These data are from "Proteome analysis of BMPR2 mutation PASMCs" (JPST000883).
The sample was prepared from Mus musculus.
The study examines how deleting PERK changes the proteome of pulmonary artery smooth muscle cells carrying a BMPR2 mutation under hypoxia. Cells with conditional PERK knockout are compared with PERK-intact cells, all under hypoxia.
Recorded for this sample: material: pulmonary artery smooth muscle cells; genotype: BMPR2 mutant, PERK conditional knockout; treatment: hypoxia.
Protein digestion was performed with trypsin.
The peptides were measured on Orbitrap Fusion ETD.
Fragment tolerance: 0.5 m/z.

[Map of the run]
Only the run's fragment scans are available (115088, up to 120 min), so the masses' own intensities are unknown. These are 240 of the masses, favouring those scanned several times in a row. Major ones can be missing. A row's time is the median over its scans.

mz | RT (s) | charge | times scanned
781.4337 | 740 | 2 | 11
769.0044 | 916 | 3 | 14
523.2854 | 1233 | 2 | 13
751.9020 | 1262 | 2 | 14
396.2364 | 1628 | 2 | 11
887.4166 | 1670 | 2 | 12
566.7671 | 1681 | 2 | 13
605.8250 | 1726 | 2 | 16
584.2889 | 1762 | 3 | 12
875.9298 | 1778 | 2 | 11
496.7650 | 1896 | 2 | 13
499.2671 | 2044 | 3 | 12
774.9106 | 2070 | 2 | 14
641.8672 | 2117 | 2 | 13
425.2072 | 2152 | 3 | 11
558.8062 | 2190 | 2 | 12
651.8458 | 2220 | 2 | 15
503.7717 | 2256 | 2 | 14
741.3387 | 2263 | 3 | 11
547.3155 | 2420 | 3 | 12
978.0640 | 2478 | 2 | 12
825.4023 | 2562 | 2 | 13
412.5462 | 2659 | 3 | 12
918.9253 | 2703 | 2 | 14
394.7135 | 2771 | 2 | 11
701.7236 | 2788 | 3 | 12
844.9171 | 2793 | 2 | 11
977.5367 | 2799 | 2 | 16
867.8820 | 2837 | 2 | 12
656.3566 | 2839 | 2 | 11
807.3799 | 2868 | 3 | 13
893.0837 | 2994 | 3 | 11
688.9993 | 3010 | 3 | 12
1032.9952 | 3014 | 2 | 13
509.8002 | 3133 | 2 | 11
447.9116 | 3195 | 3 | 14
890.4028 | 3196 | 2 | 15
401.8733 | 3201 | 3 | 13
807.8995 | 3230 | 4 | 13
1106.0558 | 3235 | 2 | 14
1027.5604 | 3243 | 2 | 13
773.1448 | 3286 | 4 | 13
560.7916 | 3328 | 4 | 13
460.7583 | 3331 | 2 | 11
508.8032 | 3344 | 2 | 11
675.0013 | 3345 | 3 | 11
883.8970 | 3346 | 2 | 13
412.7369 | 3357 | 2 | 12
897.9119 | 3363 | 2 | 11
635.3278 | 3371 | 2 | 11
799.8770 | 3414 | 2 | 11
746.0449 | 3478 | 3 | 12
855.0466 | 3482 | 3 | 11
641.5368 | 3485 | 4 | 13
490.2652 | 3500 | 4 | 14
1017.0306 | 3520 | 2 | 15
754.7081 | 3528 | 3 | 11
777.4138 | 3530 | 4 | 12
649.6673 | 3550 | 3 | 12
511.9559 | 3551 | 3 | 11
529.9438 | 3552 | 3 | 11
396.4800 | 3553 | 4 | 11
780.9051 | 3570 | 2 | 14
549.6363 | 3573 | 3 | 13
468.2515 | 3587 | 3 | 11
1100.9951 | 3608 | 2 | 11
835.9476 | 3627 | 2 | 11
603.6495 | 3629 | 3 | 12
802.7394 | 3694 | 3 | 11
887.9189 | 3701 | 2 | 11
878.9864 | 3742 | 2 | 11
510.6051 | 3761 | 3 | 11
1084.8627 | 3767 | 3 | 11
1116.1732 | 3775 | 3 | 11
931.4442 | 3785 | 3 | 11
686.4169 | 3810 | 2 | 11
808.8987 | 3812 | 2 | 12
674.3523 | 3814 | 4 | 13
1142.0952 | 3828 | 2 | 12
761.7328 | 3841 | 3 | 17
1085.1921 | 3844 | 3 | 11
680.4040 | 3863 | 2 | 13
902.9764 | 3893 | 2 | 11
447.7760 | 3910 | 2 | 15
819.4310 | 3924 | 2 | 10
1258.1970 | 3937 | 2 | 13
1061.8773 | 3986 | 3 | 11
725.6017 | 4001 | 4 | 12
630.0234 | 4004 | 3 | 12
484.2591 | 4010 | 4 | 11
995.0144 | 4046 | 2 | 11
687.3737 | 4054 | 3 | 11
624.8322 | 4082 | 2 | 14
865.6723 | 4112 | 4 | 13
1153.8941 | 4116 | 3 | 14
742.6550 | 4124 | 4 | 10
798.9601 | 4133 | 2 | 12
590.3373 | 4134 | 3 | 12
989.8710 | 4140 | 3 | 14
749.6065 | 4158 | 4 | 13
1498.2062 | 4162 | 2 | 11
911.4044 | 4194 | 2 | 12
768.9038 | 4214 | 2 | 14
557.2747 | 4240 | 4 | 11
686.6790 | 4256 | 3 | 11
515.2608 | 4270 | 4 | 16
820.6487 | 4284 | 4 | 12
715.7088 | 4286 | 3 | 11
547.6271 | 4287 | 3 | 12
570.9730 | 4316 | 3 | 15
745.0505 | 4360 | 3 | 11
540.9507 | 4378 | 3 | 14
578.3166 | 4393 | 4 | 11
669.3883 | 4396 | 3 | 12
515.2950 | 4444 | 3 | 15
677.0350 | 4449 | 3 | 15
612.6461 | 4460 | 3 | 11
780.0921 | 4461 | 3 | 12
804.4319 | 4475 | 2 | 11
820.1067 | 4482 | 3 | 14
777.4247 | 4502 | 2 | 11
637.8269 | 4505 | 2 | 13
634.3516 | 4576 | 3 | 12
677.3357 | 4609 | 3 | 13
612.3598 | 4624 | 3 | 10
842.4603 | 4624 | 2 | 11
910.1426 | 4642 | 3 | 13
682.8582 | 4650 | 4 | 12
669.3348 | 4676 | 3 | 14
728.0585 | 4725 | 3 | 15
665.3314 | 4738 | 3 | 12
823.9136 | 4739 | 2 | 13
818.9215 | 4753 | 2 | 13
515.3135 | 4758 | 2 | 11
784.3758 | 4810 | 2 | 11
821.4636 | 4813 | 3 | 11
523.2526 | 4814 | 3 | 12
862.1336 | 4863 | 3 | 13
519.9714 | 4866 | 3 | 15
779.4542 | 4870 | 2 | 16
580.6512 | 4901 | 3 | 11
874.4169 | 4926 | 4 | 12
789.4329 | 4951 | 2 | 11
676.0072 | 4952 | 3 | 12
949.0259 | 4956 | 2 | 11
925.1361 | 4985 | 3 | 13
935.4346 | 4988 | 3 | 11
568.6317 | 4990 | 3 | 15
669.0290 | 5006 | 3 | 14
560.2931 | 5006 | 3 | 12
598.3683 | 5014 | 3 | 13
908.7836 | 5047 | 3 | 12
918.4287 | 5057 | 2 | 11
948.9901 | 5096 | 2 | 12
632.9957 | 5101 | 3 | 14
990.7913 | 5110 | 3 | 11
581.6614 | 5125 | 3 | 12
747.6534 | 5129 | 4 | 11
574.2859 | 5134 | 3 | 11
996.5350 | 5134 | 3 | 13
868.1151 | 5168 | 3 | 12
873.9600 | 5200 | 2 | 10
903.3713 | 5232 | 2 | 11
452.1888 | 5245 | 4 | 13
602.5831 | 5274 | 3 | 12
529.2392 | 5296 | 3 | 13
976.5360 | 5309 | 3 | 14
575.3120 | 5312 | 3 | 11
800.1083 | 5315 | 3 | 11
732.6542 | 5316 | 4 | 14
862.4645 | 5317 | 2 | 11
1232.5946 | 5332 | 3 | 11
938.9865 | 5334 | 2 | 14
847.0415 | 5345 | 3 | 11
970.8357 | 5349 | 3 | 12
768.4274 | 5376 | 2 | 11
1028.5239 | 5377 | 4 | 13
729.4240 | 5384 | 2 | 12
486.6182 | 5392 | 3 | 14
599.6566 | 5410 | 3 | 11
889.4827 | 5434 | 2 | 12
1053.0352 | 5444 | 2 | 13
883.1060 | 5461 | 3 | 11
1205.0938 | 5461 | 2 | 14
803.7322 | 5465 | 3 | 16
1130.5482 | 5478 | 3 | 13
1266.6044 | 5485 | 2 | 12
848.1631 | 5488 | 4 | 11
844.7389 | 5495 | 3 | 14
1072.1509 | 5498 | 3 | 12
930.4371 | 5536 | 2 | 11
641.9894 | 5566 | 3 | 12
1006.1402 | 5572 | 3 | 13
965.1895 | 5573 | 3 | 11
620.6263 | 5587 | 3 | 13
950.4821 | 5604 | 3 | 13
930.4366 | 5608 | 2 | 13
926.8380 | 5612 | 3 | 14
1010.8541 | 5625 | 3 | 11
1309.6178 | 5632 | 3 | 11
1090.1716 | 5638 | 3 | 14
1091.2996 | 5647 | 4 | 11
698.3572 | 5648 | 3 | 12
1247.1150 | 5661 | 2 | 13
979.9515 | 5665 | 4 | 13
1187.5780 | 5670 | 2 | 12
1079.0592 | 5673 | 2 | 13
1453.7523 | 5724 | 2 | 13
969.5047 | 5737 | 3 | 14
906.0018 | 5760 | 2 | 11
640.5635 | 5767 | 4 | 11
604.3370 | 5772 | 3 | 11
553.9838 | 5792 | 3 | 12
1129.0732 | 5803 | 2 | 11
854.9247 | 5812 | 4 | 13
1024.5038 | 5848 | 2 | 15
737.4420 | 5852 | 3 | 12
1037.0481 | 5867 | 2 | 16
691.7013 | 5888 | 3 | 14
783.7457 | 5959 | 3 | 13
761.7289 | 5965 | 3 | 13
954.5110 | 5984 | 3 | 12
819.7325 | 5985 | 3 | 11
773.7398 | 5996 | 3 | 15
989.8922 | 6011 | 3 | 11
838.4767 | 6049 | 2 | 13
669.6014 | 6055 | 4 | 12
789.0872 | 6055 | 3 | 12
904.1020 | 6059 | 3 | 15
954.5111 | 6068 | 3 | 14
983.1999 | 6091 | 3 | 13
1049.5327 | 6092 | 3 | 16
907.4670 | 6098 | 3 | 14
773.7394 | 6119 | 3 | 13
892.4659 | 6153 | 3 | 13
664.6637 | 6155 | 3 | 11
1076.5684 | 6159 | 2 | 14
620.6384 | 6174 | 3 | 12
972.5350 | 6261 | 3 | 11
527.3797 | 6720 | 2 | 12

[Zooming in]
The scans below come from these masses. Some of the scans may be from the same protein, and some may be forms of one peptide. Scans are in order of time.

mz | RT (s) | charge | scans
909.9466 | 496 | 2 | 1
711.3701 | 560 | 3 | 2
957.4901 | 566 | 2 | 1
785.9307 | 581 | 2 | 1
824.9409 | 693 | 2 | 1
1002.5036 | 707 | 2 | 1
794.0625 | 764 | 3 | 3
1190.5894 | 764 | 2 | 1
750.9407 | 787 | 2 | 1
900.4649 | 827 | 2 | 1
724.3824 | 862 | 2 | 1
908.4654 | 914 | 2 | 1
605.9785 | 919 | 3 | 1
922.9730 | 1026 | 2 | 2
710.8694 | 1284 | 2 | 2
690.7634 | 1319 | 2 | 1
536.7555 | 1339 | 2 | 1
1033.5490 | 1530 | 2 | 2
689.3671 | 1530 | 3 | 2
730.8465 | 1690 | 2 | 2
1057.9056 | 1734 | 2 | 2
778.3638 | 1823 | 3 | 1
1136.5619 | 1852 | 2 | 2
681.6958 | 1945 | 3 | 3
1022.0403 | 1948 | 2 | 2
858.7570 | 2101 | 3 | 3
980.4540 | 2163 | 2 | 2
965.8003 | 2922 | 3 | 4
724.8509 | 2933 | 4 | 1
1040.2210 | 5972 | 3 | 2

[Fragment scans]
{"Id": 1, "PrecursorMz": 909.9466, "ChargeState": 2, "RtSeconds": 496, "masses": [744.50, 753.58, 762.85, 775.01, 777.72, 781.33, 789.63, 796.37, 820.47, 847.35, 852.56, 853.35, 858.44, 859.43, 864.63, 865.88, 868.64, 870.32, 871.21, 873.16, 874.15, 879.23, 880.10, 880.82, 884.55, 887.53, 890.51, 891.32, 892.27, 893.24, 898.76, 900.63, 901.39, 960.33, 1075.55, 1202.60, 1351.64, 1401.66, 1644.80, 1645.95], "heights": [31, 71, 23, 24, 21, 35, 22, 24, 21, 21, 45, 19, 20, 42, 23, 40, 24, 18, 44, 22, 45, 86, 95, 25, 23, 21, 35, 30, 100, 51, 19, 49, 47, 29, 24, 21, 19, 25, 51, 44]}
Candidate sequences: {"ALEHHRSEIQAEQDR": 0.90}
From: MICOS complex subunit Mic60 (Immt, Q8CAQ8)
Fragment annotation: 859.43 (y7), 1075.55 (y9), 753.58 (y12 2+), 744.50 (b6), 1401.66 (b12), 1644.80 (b14), 1351.64 (y11-NH3), 900.63 (precursor-H2O 2+), 1645.95 (b14 isotope)

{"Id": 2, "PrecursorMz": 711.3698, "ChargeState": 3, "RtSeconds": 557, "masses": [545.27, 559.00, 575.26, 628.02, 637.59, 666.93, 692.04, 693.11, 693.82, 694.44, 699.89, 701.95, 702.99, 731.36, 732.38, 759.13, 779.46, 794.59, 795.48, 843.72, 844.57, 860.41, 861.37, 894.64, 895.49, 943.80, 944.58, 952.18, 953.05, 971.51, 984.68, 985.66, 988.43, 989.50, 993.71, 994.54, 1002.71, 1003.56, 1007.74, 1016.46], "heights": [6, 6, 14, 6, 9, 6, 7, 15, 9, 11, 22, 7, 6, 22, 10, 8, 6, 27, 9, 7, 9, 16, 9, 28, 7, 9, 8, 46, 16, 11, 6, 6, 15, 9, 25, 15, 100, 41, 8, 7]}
Candidate sequences: {"KTDTVANQGTKQEGVSNQVK": 0.99}
From: Ribosome-binding protein 1 (Rrbp1, Q99PL5)
Fragment annotation: 575.26 (y5), 731.36 (y7), 860.41 (y8), 988.43 (y9), 559.00 (y10 2+), 759.13 (y14 2+), 794.59 (y15 2+), 894.64 (y17 2+), 952.18 (y18 2+), 1002.71 (y19 2+), 545.27 (b5), 1016.46 (b10), 779.46 (b15 2+), 971.51 (y9-NH3), 993.71 (b19 2+ or y19-H2O 2+), 732.38 (y7 isotope), 861.37 (y8 isotope), 989.50 (y9 isotope)

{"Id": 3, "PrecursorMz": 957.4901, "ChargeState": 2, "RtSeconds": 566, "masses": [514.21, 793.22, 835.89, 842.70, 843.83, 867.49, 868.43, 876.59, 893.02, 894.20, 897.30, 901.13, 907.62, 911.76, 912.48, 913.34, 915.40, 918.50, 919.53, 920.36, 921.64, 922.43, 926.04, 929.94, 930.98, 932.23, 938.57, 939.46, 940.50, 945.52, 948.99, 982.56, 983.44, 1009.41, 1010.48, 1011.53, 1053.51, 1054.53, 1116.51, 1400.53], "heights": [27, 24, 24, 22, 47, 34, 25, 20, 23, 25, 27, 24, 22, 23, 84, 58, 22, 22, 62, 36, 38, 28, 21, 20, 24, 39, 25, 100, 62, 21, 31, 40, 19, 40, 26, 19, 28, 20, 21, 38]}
Candidate sequences: {"ASMVQSQEAPKQDAPAKK": 0.60}
From: Ribosome-binding protein 1 (Rrbp1, Q99PL5), if the peptide is right
Fragment annotation: 514.21 (y5), 982.56 (y9), 1053.51 (y10), 932.23 (b9), 1400.53 (b13), 983.44 (y9 isotope), 1054.53 (y10 isotope)

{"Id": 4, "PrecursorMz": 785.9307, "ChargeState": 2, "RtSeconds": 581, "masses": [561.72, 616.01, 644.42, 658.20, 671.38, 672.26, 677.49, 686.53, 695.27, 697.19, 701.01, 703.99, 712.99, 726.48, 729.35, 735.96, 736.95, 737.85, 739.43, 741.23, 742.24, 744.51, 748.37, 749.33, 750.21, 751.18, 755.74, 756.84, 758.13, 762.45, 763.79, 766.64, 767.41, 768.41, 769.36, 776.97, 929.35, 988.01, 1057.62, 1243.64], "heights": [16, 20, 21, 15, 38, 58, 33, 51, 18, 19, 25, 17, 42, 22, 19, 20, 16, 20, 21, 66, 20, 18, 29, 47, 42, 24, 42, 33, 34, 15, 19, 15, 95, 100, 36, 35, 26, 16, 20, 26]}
Candidate sequences: {"AQKADKNQVAAEVAK": 0.99}
From: Methionine--tRNA ligase, cytoplasmic (Mars1, Q68FL6)
Fragment annotation: 929.35 (y9), 1057.62 (y10), 1243.64 (y12), 686.53 (y13 2+), 712.99 (b14 2+), 739.43 (b7-NH3), 677.49 (b13 2+ or y13-H2O 2+), 776.97 (precursor-H2O 2+)

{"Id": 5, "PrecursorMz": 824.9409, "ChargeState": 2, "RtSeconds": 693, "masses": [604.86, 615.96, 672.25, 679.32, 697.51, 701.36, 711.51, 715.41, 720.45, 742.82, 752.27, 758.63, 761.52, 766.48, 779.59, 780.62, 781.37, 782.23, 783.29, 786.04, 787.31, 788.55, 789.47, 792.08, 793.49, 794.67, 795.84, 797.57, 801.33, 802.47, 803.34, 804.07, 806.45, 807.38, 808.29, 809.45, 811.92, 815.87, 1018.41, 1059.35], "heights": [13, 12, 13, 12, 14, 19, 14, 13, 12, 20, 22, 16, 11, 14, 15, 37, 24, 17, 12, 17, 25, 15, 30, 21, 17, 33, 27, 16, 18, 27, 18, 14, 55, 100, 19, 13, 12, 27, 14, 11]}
Candidate sequences: {"TTQEQLTKEKDTVK": 0.90}
From: Ribosome-binding protein 1 (Rrbp1, Q99PL5)
Fragment annotation: 701.36 (b6), 802.47 (b7), 815.87 (precursor-H2O 2+)

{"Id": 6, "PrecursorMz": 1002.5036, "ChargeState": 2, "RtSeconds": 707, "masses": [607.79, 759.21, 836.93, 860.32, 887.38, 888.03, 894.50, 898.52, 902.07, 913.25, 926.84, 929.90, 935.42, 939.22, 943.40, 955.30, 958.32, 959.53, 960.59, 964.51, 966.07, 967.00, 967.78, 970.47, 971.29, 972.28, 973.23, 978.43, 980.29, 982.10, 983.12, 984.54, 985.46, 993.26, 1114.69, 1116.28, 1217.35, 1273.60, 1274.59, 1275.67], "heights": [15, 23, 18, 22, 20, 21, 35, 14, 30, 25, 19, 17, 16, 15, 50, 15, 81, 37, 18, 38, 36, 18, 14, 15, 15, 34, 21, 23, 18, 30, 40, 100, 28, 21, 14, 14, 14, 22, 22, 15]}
Candidate sequences: {"TDTVANQGTKQEGVSNQVK": 0.90}
From: Ribosome-binding protein 1 (Rrbp1, Q99PL5)
Fragment annotation: 860.32 (y8), 1217.35 (y11), 894.50 (y17 2+), 1273.60 (b12), 970.47 (y9-H2O), 993.26 (precursor-H2O 2+)

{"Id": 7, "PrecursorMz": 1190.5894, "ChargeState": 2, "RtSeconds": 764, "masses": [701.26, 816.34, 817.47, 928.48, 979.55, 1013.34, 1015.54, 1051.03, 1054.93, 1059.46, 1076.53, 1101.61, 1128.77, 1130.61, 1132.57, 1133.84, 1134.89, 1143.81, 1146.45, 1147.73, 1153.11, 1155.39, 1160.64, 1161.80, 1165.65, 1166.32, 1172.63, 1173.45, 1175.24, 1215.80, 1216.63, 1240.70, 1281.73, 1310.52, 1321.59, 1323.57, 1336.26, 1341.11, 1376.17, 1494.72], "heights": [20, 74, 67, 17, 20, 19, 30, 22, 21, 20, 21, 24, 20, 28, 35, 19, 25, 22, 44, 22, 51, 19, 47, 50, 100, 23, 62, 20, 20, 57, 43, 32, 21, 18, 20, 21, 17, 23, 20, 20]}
Candidate sequences: {"AQTSHANLRADAEKAQEQQQR": 0.90}
From: Ribosome-binding protein 1 (Rrbp1, Q99PL5)
Fragment annotation: 816.34 (y6), 1015.54 (y8), 1215.80 (y10), 928.48 (y16 2+), 1155.39 (y20 2+), 979.55 (b9), 1165.65 (b11), 1147.73 (b11-H2O), 1216.63 (y10 isotope)

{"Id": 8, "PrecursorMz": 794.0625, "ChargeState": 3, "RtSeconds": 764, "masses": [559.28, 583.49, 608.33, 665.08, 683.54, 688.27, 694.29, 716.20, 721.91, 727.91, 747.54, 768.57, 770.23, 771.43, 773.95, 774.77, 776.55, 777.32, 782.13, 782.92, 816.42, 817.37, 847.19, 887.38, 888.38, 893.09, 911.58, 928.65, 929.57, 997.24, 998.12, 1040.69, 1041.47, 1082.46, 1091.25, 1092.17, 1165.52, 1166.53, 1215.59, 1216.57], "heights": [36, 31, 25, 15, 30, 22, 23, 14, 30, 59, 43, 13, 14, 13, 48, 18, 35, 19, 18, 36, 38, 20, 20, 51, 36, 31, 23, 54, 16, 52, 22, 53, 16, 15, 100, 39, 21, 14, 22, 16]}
Same neutral mass as scan 7, in a different charge state and at about the same time. The peaks in common include that scan's b11, y6, y10 and y16 2+.
Candidate sequences: {"AQTSHANLRADAEKAQEQQQR": 0.99}
From: Ribosome-binding protein 1 (Rrbp1, Q99PL5)
Fragment annotation: 559.28 (y4), 688.27 (y5), 816.42 (y6), 887.38 (y7), 1215.59 (y10), 608.33 (y10 2+), 893.09 (y15 2+), 928.65 (y16 2+), 997.24 (y17 2+), 1040.69 (y18 2+), 694.29 (y18 3+), 1091.25 (y19 2+), 727.91 (y19 3+), 1165.52 (b11), 583.49 (b11 2+), 683.54 (b13 2+), 747.54 (b14 2+), 782.92 (b15 2+), 847.19 (b16 2+), 911.58 (b17 2+), 817.37 (y6 isotope), 888.38 (y7 isotope), 1166.53 (b11 isotope), 1216.57 (y10 isotope)

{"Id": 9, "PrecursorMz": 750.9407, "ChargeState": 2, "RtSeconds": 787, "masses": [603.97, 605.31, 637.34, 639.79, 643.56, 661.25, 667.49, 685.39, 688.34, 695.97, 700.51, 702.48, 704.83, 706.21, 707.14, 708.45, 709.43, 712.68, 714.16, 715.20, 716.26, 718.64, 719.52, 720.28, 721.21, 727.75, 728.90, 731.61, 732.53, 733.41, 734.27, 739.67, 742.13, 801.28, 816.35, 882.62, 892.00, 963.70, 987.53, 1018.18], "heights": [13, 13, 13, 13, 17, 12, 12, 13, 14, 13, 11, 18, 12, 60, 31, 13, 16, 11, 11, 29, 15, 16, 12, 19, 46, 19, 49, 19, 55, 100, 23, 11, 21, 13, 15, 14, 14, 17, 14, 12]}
Candidate sequences: {"EKKQITTSPITVR": 0.60}
From: Serine/threonine-protein kinase LATS1 (Lats1, Q8BYR2), if the peptide is right
Fragment annotation: 987.53 (y9), 742.13 (precursor-H2O 2+)

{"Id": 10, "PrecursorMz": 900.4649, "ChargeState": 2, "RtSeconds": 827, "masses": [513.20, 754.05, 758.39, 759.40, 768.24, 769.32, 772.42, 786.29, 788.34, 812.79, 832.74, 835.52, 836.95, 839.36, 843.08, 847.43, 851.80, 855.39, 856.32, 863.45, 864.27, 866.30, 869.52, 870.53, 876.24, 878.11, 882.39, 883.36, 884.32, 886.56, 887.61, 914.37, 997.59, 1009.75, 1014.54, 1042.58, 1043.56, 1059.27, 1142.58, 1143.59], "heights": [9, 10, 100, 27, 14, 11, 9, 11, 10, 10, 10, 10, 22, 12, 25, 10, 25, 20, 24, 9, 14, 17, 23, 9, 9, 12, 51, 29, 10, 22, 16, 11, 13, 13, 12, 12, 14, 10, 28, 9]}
Candidate sequences: {"[+42.0106]-MNNQKQQKPTLSGQR": 0.90}
From: eIF5-mimic protein 2 (Bzw1, Q9CQC6)
Fragment annotation: 758.39 (y7), 886.56 (y8), 1014.54 (y9), 1142.58 (y10), 786.29 (b6), 914.37 (b7), 1042.58 (b8), 513.20 (b4-NH3), 768.24 (b6-H2O), 759.40 (y7 isotope), 1143.59 (y10 isotope)

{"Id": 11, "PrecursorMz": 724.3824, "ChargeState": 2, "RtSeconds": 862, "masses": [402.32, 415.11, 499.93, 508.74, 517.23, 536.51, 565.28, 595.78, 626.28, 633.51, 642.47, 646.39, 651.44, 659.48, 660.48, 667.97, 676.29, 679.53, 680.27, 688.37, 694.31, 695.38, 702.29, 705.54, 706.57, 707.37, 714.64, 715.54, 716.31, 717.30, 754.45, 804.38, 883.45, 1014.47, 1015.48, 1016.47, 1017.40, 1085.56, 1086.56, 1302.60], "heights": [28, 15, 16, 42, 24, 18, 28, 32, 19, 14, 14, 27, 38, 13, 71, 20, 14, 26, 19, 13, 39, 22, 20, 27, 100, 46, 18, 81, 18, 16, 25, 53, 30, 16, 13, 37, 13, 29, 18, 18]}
Candidate sequences: {"LRELNKEMASEK": 0.99}
From: Ribosome-binding protein 1 (Rrbp1, Q99PL5)
Fragment annotation: 565.28 (y5), 694.31 (y6), 667.97 (y11 2+), 626.28 (b5), 754.45 (b6), 883.45 (b7), 1014.47 (b8), 1085.56 (b9), 651.44 (b11 2+), 676.29 (y6-H2O), 715.54 (precursor-H2O 2+), 695.38 (y6 isotope), 1015.48 (b8 isotope), 1086.56 (b9 isotope)

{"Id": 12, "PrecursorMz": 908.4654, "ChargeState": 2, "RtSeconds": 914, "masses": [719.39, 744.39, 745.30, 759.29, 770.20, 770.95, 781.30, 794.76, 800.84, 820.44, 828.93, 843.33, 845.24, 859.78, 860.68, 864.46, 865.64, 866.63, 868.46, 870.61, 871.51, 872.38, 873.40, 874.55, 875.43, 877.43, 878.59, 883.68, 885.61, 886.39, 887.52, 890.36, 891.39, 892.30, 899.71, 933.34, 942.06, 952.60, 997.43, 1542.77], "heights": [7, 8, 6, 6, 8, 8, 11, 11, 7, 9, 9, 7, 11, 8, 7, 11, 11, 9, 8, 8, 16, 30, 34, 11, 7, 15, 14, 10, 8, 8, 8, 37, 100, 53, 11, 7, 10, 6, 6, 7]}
Candidate sequences: {"SEIQAEQDRKVEEVR": 0.90}
From: MICOS complex subunit Mic60 (Immt, Q8CAQ8)
Fragment annotation: 759.29 (y6), 1542.77 (b13), 899.71 (precursor-H2O 2+)

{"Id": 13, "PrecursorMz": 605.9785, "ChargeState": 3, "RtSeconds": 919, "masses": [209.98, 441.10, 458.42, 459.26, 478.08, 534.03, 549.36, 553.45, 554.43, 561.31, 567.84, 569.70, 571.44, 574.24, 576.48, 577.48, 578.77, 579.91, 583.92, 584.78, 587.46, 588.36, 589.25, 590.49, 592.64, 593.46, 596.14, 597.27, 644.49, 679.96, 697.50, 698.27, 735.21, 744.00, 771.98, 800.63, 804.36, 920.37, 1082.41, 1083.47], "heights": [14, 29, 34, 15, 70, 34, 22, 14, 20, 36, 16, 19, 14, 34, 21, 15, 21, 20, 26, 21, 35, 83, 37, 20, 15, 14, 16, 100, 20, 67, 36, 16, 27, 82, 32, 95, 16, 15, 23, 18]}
Candidate sequences: {"SEIQAEQDRKVEEVR": 0.99}
From: MICOS complex subunit Mic60 (Immt, Q8CAQ8)
Fragment annotation: 458.42 (y7 2+), 644.49 (y10 2+), 679.96 (y11 2+), 744.00 (y12 2+), 800.63 (y13 2+), 534.03 (y13 3+), 771.98 (b13 2+), 441.10 (b4-NH3)

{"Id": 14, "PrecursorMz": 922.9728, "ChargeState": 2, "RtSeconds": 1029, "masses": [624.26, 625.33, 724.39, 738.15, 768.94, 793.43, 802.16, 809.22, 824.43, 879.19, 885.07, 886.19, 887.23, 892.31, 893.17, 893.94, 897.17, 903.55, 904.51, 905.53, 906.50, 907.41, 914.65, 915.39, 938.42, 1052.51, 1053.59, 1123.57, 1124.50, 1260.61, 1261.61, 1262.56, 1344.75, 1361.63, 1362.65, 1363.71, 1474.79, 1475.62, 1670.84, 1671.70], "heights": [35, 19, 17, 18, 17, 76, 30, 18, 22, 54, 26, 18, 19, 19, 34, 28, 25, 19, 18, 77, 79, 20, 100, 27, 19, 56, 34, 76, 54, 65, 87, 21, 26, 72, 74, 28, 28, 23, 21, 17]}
Candidate sequences: {"NQQITHANNTVSSFKR": 0.99}
From: Heat shock protein 105 kDa (Hsph1, Q61699)
Fragment annotation: 624.26 (y5), 824.43 (y7), 938.42 (y8), 1052.51 (y9), 1123.57 (y10), 1260.61 (y11), 1361.63 (y12), 1474.79 (y13), 738.15 (y13 2+), 802.16 (y14 2+), 793.43 (b7), 1670.84 (b15), 1053.59 (y9 isotope), 1124.50 (y10 isotope), 1362.65 (y12 isotope), 1475.62 (y13 isotope), 1671.70 (b15 isotope)

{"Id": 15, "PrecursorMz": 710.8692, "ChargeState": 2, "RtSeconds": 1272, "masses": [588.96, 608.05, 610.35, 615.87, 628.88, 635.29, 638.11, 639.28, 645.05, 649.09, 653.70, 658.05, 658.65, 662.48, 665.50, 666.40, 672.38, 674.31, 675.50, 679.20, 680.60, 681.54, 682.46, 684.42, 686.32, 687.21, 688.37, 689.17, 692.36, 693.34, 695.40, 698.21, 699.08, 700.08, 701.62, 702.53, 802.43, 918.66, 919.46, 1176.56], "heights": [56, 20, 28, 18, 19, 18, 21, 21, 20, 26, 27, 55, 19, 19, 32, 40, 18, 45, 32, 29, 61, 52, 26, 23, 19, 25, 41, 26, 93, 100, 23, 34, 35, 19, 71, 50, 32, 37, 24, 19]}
Candidate sequences: {"MIMQDKLEKER": 0.90}
From: Heat shock protein 105 kDa (Hsph1, Q61699) (or a close relative)
Fragment annotation: 674.31 (y5), 802.43 (y6), 1176.56 (y9), 588.96 (y9 2+), 701.62 (precursor-H2O 2+)

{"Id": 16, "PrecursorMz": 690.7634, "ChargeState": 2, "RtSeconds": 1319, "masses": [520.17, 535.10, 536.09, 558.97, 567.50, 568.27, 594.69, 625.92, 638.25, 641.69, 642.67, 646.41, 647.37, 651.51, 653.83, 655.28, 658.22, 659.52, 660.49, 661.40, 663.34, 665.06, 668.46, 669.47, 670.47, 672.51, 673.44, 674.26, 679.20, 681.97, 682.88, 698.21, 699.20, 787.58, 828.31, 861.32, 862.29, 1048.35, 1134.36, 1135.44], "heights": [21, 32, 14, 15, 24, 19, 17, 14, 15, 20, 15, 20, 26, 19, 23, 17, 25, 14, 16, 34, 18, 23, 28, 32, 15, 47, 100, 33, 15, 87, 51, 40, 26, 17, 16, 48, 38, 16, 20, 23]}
Candidate sequences: {"MDSGEYYC[+57.0215]EAR": 0.99}
From: Junctional adhesion molecule B (Jam2, Q9JI59)
Fragment annotation: 535.10 (y4), 698.21 (y5), 861.32 (y6), 1134.36 (y9), 520.17 (b5), 1135.44 (b9), 665.06 (b6-H2O), 828.31 (b7-H2O), 681.97 (precursor-H2O 2+), 536.09 (y4 isotope)

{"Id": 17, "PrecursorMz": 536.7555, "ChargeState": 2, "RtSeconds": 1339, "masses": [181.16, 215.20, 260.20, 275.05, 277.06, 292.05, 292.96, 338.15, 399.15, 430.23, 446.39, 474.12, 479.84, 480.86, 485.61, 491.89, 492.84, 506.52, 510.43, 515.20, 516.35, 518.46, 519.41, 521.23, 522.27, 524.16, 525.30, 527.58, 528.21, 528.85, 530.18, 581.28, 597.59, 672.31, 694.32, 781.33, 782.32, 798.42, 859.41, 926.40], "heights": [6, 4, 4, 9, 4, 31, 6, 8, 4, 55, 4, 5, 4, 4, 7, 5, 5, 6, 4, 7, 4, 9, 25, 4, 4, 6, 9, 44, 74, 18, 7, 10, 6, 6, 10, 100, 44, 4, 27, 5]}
Candidate sequences: {"YQSLNEYR": 0.95}
From: Prostaglandin G/H synthase 2 (Ptgs2, Q05769)
Fragment annotation: 338.15 (y2), 581.28 (y4), 694.32 (y5), 781.33 (y6), 292.05 (b2), 275.05 (b2-NH3), 474.12 (b4-H2O), 527.58 (precursor-H2O 2+), 782.32 (y6 isotope)

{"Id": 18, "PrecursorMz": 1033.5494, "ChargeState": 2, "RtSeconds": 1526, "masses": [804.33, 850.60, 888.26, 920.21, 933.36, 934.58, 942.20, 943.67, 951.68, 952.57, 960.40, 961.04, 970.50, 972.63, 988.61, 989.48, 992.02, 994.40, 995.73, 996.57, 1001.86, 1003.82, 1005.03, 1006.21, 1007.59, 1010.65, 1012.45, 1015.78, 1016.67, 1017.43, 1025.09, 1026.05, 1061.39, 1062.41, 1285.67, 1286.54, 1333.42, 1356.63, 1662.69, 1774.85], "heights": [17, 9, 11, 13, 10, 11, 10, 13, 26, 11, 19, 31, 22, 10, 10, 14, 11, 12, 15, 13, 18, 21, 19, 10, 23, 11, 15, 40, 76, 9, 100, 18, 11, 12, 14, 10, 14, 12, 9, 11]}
Candidate sequences: {"QVLQLQASHKESEEALQK": 0.90}
From: Ribosome-binding protein 1 (Rrbp1, Q99PL5)
Fragment annotation: 804.33 (y7), 933.36 (y8), 1061.39 (y9), 1285.67 (y11), 1356.63 (y12), 920.21 (y16 2+), 850.60 (b8-H2O), 988.61 (b9-NH3), 1774.85 (b16-NH3), 1286.54 (y11 isotope)

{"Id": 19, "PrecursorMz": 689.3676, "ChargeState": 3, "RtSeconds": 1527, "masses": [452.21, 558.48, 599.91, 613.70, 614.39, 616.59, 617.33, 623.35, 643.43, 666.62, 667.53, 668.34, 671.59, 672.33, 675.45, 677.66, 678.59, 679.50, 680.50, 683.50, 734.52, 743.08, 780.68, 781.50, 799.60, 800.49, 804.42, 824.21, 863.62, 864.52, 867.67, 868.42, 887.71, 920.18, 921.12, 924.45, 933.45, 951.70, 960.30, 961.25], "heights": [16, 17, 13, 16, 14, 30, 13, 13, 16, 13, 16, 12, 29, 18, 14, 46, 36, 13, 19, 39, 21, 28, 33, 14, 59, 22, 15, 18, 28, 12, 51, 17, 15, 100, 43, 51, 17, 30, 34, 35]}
The same neutral mass as scan 18, at another charge and at about the same time. Recurring here: that scan's y7, y8 and y16 2+.
Candidate sequences: {"QVLQLQASHKESEEALQK": 0.99}
From: Ribosome-binding protein 1 (Rrbp1, Q99PL5)
Fragment annotation: 804.42 (y7), 933.45 (y8), 599.91 (y10 2+), 643.43 (y11 2+), 743.08 (y13 2+), 799.60 (y14 2+), 863.62 (y15 2+), 920.18 (y16 2+), 868.42 (b8), 675.45 (b12 2+), 960.30 (b17 2+), 452.21 (b4-NH3), 558.48 (b10-H2O 2+), 683.50 (precursor-H2O 3+)

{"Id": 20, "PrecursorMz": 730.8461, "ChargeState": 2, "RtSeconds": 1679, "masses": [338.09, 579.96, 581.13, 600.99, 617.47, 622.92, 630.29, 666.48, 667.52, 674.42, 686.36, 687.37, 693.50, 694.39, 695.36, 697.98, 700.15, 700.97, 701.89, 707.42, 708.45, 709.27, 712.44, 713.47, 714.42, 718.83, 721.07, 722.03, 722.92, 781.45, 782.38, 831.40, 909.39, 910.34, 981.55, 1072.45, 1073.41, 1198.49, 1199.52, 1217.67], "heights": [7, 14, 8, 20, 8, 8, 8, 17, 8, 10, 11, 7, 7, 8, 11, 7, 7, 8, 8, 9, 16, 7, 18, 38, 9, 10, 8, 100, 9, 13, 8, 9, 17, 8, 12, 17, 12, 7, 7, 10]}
Relative to scan 17, this peptide measures about 388.18 Da heavier. Shared peaks include scan 17's y2, y5 and y6.
Candidate sequences: {"EMKYQSLNEYR": 0.99}
From: Prostaglandin G/H synthase 2 (Ptgs2, Q05769)
Fragment annotation: 338.09 (y2), 694.39 (y5), 781.45 (y6), 909.39 (y7), 1072.45 (y8), 600.99 (y9 2+), 666.48 (y10 2+), 722.03 (precursor-H2O 2+), 782.38 (y6 isotope), 910.34 (y7 isotope), 1073.41 (y8 isotope)

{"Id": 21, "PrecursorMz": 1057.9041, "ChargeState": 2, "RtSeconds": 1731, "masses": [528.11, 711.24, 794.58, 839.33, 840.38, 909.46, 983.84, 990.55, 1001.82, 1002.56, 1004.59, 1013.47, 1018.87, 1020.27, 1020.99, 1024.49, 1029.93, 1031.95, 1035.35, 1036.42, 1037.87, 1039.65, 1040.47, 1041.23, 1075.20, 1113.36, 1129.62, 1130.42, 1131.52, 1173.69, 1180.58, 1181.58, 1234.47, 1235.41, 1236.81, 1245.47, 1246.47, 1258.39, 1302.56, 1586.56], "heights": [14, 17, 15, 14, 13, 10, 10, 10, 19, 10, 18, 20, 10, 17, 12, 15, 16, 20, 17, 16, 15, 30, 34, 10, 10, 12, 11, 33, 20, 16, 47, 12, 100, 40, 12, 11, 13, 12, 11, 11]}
Candidate sequences: {"GEC[+57.0215]MSTGFDQYKC[+57.0215]DC[+57.0215]TR": 0.90}
From: Prostaglandin G/H synthase 2 (Ptgs2, Q05769)
Fragment annotation: 711.24 (y5), 839.33 (y6), 1002.56 (y7), 1130.42 (y8), 1245.47 (y9), 1113.36 (b10), 1258.39 (b11-H2O), 1131.52 (y8 isotope)

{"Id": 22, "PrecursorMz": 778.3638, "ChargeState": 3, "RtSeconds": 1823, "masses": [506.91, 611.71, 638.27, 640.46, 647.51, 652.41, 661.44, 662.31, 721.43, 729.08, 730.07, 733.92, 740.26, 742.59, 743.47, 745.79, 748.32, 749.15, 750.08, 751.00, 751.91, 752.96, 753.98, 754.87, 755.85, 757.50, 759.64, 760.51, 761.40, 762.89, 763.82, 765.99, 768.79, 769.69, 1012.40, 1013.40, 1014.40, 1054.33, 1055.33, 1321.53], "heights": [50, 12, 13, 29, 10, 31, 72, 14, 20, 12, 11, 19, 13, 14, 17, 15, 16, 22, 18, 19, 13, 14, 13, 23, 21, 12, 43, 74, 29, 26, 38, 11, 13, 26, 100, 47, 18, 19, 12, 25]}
Candidate sequences: {"SHVEDGDVAGSPAVPPAEQDPMK": 0.90}
From: Ribosome-binding protein 1 (Rrbp1, Q99PL5)
Fragment annotation: 1012.40 (y9), 506.91 (y9 2+), 640.46 (y12 2+), 748.32 (y15 2+), 740.26 (b7), 1054.33 (b11), 611.71 (b13 2+), 1321.53 (b14), 661.44 (b14 2+), 652.41 (b14-H2O 2+), 1013.40 (y9 isotope), 1055.33 (b11 isotope)

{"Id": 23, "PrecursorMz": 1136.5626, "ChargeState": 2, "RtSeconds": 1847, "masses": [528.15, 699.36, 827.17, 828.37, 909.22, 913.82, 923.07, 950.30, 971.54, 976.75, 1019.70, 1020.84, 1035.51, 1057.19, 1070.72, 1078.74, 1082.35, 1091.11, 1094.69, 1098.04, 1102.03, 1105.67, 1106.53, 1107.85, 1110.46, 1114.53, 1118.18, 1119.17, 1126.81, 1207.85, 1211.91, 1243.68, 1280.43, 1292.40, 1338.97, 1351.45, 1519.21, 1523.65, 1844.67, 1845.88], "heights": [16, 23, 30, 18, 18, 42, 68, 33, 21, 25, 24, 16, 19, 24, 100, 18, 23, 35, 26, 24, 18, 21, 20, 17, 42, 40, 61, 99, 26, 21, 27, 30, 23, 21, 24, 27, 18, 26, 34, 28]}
Candidate sequences: {"IAKDRDNHC[+57.0215]GLATAASYPVVN": 0.95}
From: Procathepsin L (Ctsl, P06797)
Fragment annotation: 1844.67 (y17), 699.36 (b6), 950.30 (b8), 1110.46 (b9), 1280.43 (b11), 1351.45 (b12), 1523.65 (b14), 1035.51 (y19-H2O 2+), 1082.35 (a9), 913.82 (y17-H2O 2+ or b17-H2O 2+), 923.07 (y17 2+ or b17 2+), 971.54 (b18 2+ or y18-H2O 2+)

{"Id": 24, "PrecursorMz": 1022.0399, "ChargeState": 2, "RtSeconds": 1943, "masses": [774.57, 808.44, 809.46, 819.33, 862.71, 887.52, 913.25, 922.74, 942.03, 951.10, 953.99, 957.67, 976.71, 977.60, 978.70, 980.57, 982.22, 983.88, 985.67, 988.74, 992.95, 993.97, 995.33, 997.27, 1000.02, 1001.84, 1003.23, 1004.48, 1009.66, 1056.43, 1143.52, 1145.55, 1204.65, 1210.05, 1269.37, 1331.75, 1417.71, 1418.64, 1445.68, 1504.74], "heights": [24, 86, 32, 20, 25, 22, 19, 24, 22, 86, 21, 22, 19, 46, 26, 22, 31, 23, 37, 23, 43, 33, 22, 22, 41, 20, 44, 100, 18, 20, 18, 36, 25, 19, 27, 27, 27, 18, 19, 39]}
Candidate sequences: {"AAGPLESSGKEEITQLKER": 0.90}
From: Ribosome-binding protein 1 (Rrbp1, Q99PL5)
Fragment annotation: 887.52 (y7), 1145.55 (y9), 1417.71 (y12), 1504.74 (y13), 922.74 (y16 2+), 951.10 (y17 2+), 1418.64 (y12 isotope)

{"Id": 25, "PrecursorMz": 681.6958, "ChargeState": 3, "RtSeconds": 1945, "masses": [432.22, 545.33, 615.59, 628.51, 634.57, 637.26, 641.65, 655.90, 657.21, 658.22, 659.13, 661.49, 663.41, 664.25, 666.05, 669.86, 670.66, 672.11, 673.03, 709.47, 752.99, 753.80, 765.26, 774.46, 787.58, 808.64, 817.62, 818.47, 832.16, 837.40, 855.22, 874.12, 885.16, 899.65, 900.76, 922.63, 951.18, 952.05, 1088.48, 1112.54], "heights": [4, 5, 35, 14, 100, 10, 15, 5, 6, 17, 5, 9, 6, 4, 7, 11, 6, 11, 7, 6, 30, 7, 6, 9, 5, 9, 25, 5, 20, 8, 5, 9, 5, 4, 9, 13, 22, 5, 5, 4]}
Candidate sequences: {"AAGPLESSGKEEITQLKER": 0.99}
From: Ribosome-binding protein 1 (Rrbp1, Q99PL5)
Fragment annotation: 432.22 (y3), 545.33 (y4), 774.46 (y6), 637.26 (y10 2+), 666.05 (y11 2+), 709.47 (y12 2+), 752.99 (y13 2+), 817.62 (y14 2+), 874.12 (y15 2+), 922.63 (y16 2+), 615.59 (y16 3+), 951.18 (y17 2+), 634.57 (y17 3+), 658.22 (y18 3+), 808.64 (y14-H2O 2+), 628.51 (y10-H2O 2+ or y17-H2O 3+)

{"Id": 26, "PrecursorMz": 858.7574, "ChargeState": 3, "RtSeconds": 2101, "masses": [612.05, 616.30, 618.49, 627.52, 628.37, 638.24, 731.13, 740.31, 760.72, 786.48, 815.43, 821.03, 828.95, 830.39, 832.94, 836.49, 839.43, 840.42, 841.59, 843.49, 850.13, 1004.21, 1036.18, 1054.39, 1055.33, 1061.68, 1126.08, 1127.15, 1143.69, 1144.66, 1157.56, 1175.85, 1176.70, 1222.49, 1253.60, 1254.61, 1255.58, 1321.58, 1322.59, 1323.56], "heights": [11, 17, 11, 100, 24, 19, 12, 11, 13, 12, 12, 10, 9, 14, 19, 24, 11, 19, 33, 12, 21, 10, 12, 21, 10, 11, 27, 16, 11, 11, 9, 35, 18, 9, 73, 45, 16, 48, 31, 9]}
Relative to scan 22, the neutral mass is about 241.18 Da heavier. Recurring here: scan 22's b7, b11, b13 2+ and b14. Moved by the same mass, divided by the ion's charge: that scan's y9 to 1253.60 (y11 here), y9 2+ to 627.52 (y11 2+ here), y12 2+ to 760.72 (y14 2+ here).
Candidate sequences: {"SHVEDGDVAGSPAVPPAEQDPMKLK": 0.99}
From: Ribosome-binding protein 1 (Rrbp1, Q99PL5)
Fragment annotation: 616.30 (y5), 1253.60 (y11), 627.52 (y11 2+), 760.72 (y14 2+), 832.94 (y16 2+), 1004.21 (y20 2+), 1061.68 (y21 2+), 1126.08 (y22 2+), 1175.85 (y23 2+), 740.31 (b7), 839.43 (b8), 1054.39 (b11), 1222.49 (b13), 612.05 (b13 2+), 1321.58 (b14), 1055.33 (b11 isotope), 1254.61 (y11 isotope), 1322.59 (b14 isotope)

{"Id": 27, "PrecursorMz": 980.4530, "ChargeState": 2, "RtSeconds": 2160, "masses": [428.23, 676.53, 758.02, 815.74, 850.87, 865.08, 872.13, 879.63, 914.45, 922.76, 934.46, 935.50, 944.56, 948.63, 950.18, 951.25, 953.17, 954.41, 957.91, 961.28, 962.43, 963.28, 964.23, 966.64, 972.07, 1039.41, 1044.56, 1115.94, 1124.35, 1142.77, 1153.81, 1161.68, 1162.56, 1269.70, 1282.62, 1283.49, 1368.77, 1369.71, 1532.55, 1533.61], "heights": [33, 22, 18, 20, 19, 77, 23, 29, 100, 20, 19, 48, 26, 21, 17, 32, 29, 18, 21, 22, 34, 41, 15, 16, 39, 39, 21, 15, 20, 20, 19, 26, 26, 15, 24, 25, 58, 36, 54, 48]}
Candidate sequences: {"DRDNHC[+57.0215]GLATAASYPVVN": 0.99}
From: Procathepsin L (Ctsl, P06797)
Fragment annotation: 428.23 (y4), 1039.41 (b9), 1282.62 (b12), 1532.55 (b14), 865.08 (b16 2+), 914.45 (b17 2+), 950.18 (b8-H2O), 951.25 (b8-NH3), 1533.61 (b14 isotope)

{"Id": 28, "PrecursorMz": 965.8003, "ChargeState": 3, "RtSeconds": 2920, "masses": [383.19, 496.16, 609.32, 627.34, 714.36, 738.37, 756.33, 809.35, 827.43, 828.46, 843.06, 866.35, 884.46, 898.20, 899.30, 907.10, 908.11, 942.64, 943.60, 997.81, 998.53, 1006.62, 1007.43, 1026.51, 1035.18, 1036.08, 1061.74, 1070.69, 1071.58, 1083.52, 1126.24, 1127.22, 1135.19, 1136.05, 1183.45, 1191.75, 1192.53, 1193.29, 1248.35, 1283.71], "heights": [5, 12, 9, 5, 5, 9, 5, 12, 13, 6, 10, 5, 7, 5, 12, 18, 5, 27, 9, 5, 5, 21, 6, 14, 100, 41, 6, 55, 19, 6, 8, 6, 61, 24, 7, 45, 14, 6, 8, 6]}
Candidate sequences: {"SIEALLEAGQAQDTQASHAEANQQQTR": 0.90}
From: Ribosome-binding protein 1 (Rrbp1, Q99PL5)
Fragment annotation: 843.06 (y15 2+), 907.10 (y16 2+), 942.64 (y17 2+), 1006.62 (y18 2+), 1035.18 (y19 2+), 1070.69 (y20 2+), 1135.19 (y21 2+), 1191.75 (y22 2+), 1248.35 (y23 2+), 1283.71 (y24 2+), 899.30 (y25 3+), 627.34 (b6), 827.43 (b8), 884.46 (b9), 1083.52 (b11), 1126.24 (y21-H2O 2+), 383.19 (b4-H2O), 496.16 (b5-H2O), 609.32 (b6-H2O), 738.37 (b7-H2O), 809.35 (b8-H2O), 866.35 (b9-H2O)

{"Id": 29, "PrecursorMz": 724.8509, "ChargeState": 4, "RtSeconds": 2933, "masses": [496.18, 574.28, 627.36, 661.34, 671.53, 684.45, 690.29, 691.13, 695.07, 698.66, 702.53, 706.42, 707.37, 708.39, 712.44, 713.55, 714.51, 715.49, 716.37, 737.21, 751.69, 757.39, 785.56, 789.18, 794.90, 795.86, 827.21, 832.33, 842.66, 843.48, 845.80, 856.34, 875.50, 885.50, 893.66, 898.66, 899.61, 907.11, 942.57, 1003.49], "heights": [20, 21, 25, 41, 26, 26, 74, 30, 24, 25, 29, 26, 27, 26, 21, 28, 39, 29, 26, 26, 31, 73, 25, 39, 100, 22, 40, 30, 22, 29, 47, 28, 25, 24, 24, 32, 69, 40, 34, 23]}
Candidate sequences: {"SIEALLEAGQAQDTQASHAEANQQQTR with an M+1 precursor": 0.85}
From: Ribosome-binding protein 1 (Rrbp1, Q99PL5)
Fragment annotation: 785.56 (y14 2+), 907.11 (y16 2+), 942.57 (y17 2+), 794.90 (y22 3+), 627.36 (b6), 714.51 (b14 2+), 496.18 (b5-H2O), 757.39 (y21 3+ or y6-NH3), 856.34 (y24 3+ or a9)

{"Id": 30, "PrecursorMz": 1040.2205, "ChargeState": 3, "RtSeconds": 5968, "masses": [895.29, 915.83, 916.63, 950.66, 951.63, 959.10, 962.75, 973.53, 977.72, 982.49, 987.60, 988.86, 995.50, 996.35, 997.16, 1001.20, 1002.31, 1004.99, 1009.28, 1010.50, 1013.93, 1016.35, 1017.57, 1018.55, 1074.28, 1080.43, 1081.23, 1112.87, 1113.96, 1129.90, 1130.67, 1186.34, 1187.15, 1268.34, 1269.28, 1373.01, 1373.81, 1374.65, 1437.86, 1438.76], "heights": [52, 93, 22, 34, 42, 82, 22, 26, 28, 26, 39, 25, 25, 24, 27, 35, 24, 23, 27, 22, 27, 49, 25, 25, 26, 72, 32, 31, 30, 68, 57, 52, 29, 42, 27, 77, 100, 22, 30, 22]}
Candidate sequences: {"LMEPIYLVEIQC[+57.0215]PEQVVGGIYGVLN[+0.9840]RK": 0.30, "LMEPIYLVEIQC[+57.0215]PEQ[+0.9840]VVGGIYGVLNRK": 0.25, "LMEPIYLVEIQ[+0.9840]C[+57.0215]PEQVVGGIYGVLNRK": 0.15, "LMEPIYLVEIQC[+57.0215]PEQVVGGIYGVLNRK with an M+1 precursor": 0.10}
From: Elongation factor 2 (Eef2, P58252)
Fragment annotation under the best match: 895.29 (y16 2+), 1016.35 (y18 2+), 1080.43 (y19 2+), 1129.90 (y20 2+), 1268.34 (y22 2+), 915.83 (y24 3+), 1437.86 (y25 2+)

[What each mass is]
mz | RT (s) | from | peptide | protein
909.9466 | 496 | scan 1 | ALEHHRSEIQAEQDR | Immt
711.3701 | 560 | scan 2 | KTDTVANQGTKQEGVSNQVK | Rrbp1
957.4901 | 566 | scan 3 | ASMVQSQEAPKQDAPAKK (uncertain) | Rrbp1, if the peptide is right
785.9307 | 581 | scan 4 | AQKADKNQVAAEVAK | Mars1
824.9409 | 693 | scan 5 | TTQEQLTKEKDTVK | Rrbp1
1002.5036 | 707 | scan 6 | TDTVANQGTKQEGVSNQVK | Rrbp1
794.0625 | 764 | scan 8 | AQTSHANLRADAEKAQEQQQR | Rrbp1
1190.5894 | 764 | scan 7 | AQTSHANLRADAEKAQEQQQR | Rrbp1
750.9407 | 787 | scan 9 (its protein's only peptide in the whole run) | EKKQITTSPITVR (uncertain) | Lats1, if the peptide is right (rests on one peptide)
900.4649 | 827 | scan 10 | [+42.0106]-MNNQKQQKPTLSGQR | Bzw1
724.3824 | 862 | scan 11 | LRELNKEMASEK | Rrbp1
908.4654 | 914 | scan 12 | SEIQAEQDRKVEEVR | Immt
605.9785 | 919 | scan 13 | SEIQAEQDRKVEEVR | Immt
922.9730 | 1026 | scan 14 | NQQITHANNTVSSFKR | Hsph1
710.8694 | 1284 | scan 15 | MIMQDKLEKER | Hsph1 (or a close relative)
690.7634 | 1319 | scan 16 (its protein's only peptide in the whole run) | MDSGEYYC[+57.0215]EAR | Jam2 (rests on one peptide)
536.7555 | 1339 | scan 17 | YQSLNEYR | Ptgs2
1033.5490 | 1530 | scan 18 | QVLQLQASHKESEEALQK | Rrbp1
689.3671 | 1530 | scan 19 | QVLQLQASHKESEEALQK | Rrbp1
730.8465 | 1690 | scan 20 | EMKYQSLNEYR | Ptgs2
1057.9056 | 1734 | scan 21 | GEC[+57.0215]MSTGFDQYKC[+57.0215]DC[+57.0215]TR | Ptgs2
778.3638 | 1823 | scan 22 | SHVEDGDVAGSPAVPPAEQDPMK | Rrbp1
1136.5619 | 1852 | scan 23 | IAKDRDNHC[+57.0215]GLATAASYPVVN | Ctsl
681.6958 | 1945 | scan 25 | AAGPLESSGKEEITQLKER | Rrbp1
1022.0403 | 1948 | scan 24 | AAGPLESSGKEEITQLKER | Rrbp1
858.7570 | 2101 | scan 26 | SHVEDGDVAGSPAVPPAEQDPMKLK | Rrbp1
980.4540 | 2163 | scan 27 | DRDNHC[+57.0215]GLATAASYPVVN | Ctsl
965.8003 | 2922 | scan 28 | SIEALLEAGQAQDTQASHAEANQQQTR | Rrbp1
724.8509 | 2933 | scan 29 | SIEALLEAGQAQDTQASHAEANQQQTR with an M+1 precursor | Rrbp1
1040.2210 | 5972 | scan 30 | LMEPIYLVEIQC[+57.0215]PEQVVGGIYGVLN[+0.9840]RK (modification uncertain) | Eef2

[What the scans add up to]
- Scans 1, 12 and 13: 2 peptides of MICOS complex subunit Mic60 (Immt, Q8CAQ8). These scans cover residues 451-471 of its 757 residues.
- Scans 2, 5, 6, 7, 8, 11, 18, 19, 22, 24, 25, 26, 28 and 29: 10 peptides of Ribosome-binding protein 1 (Rrbp1, Q99PL5). These scans cover residues 742-761, 926-937, 1068-1085, 1097-1117, 1162-1188, 1462-1486, 1529-1547 and 1571-1584 of its 1605 residues. Scan 3 may belong here too.
- Scans 14 and 15: 2 peptides of Heat shock protein 105 kDa (Hsph1, Q61699). These scans cover residues 54-69 and 622-632 of its 858 residues. 1 of the peptides could also come from a close relative.
- Scans 17, 20 and 21: 3 peptides of Prostaglandin G/H synthase 2 (Ptgs2, Q05769). These scans cover residues 30-46 and 443-453 of its 604 residues.
- Scans 23 and 27: 2 peptides of Procathepsin L (Ctsl, P06797). These scans cover residues 314-334 of its 334 residues.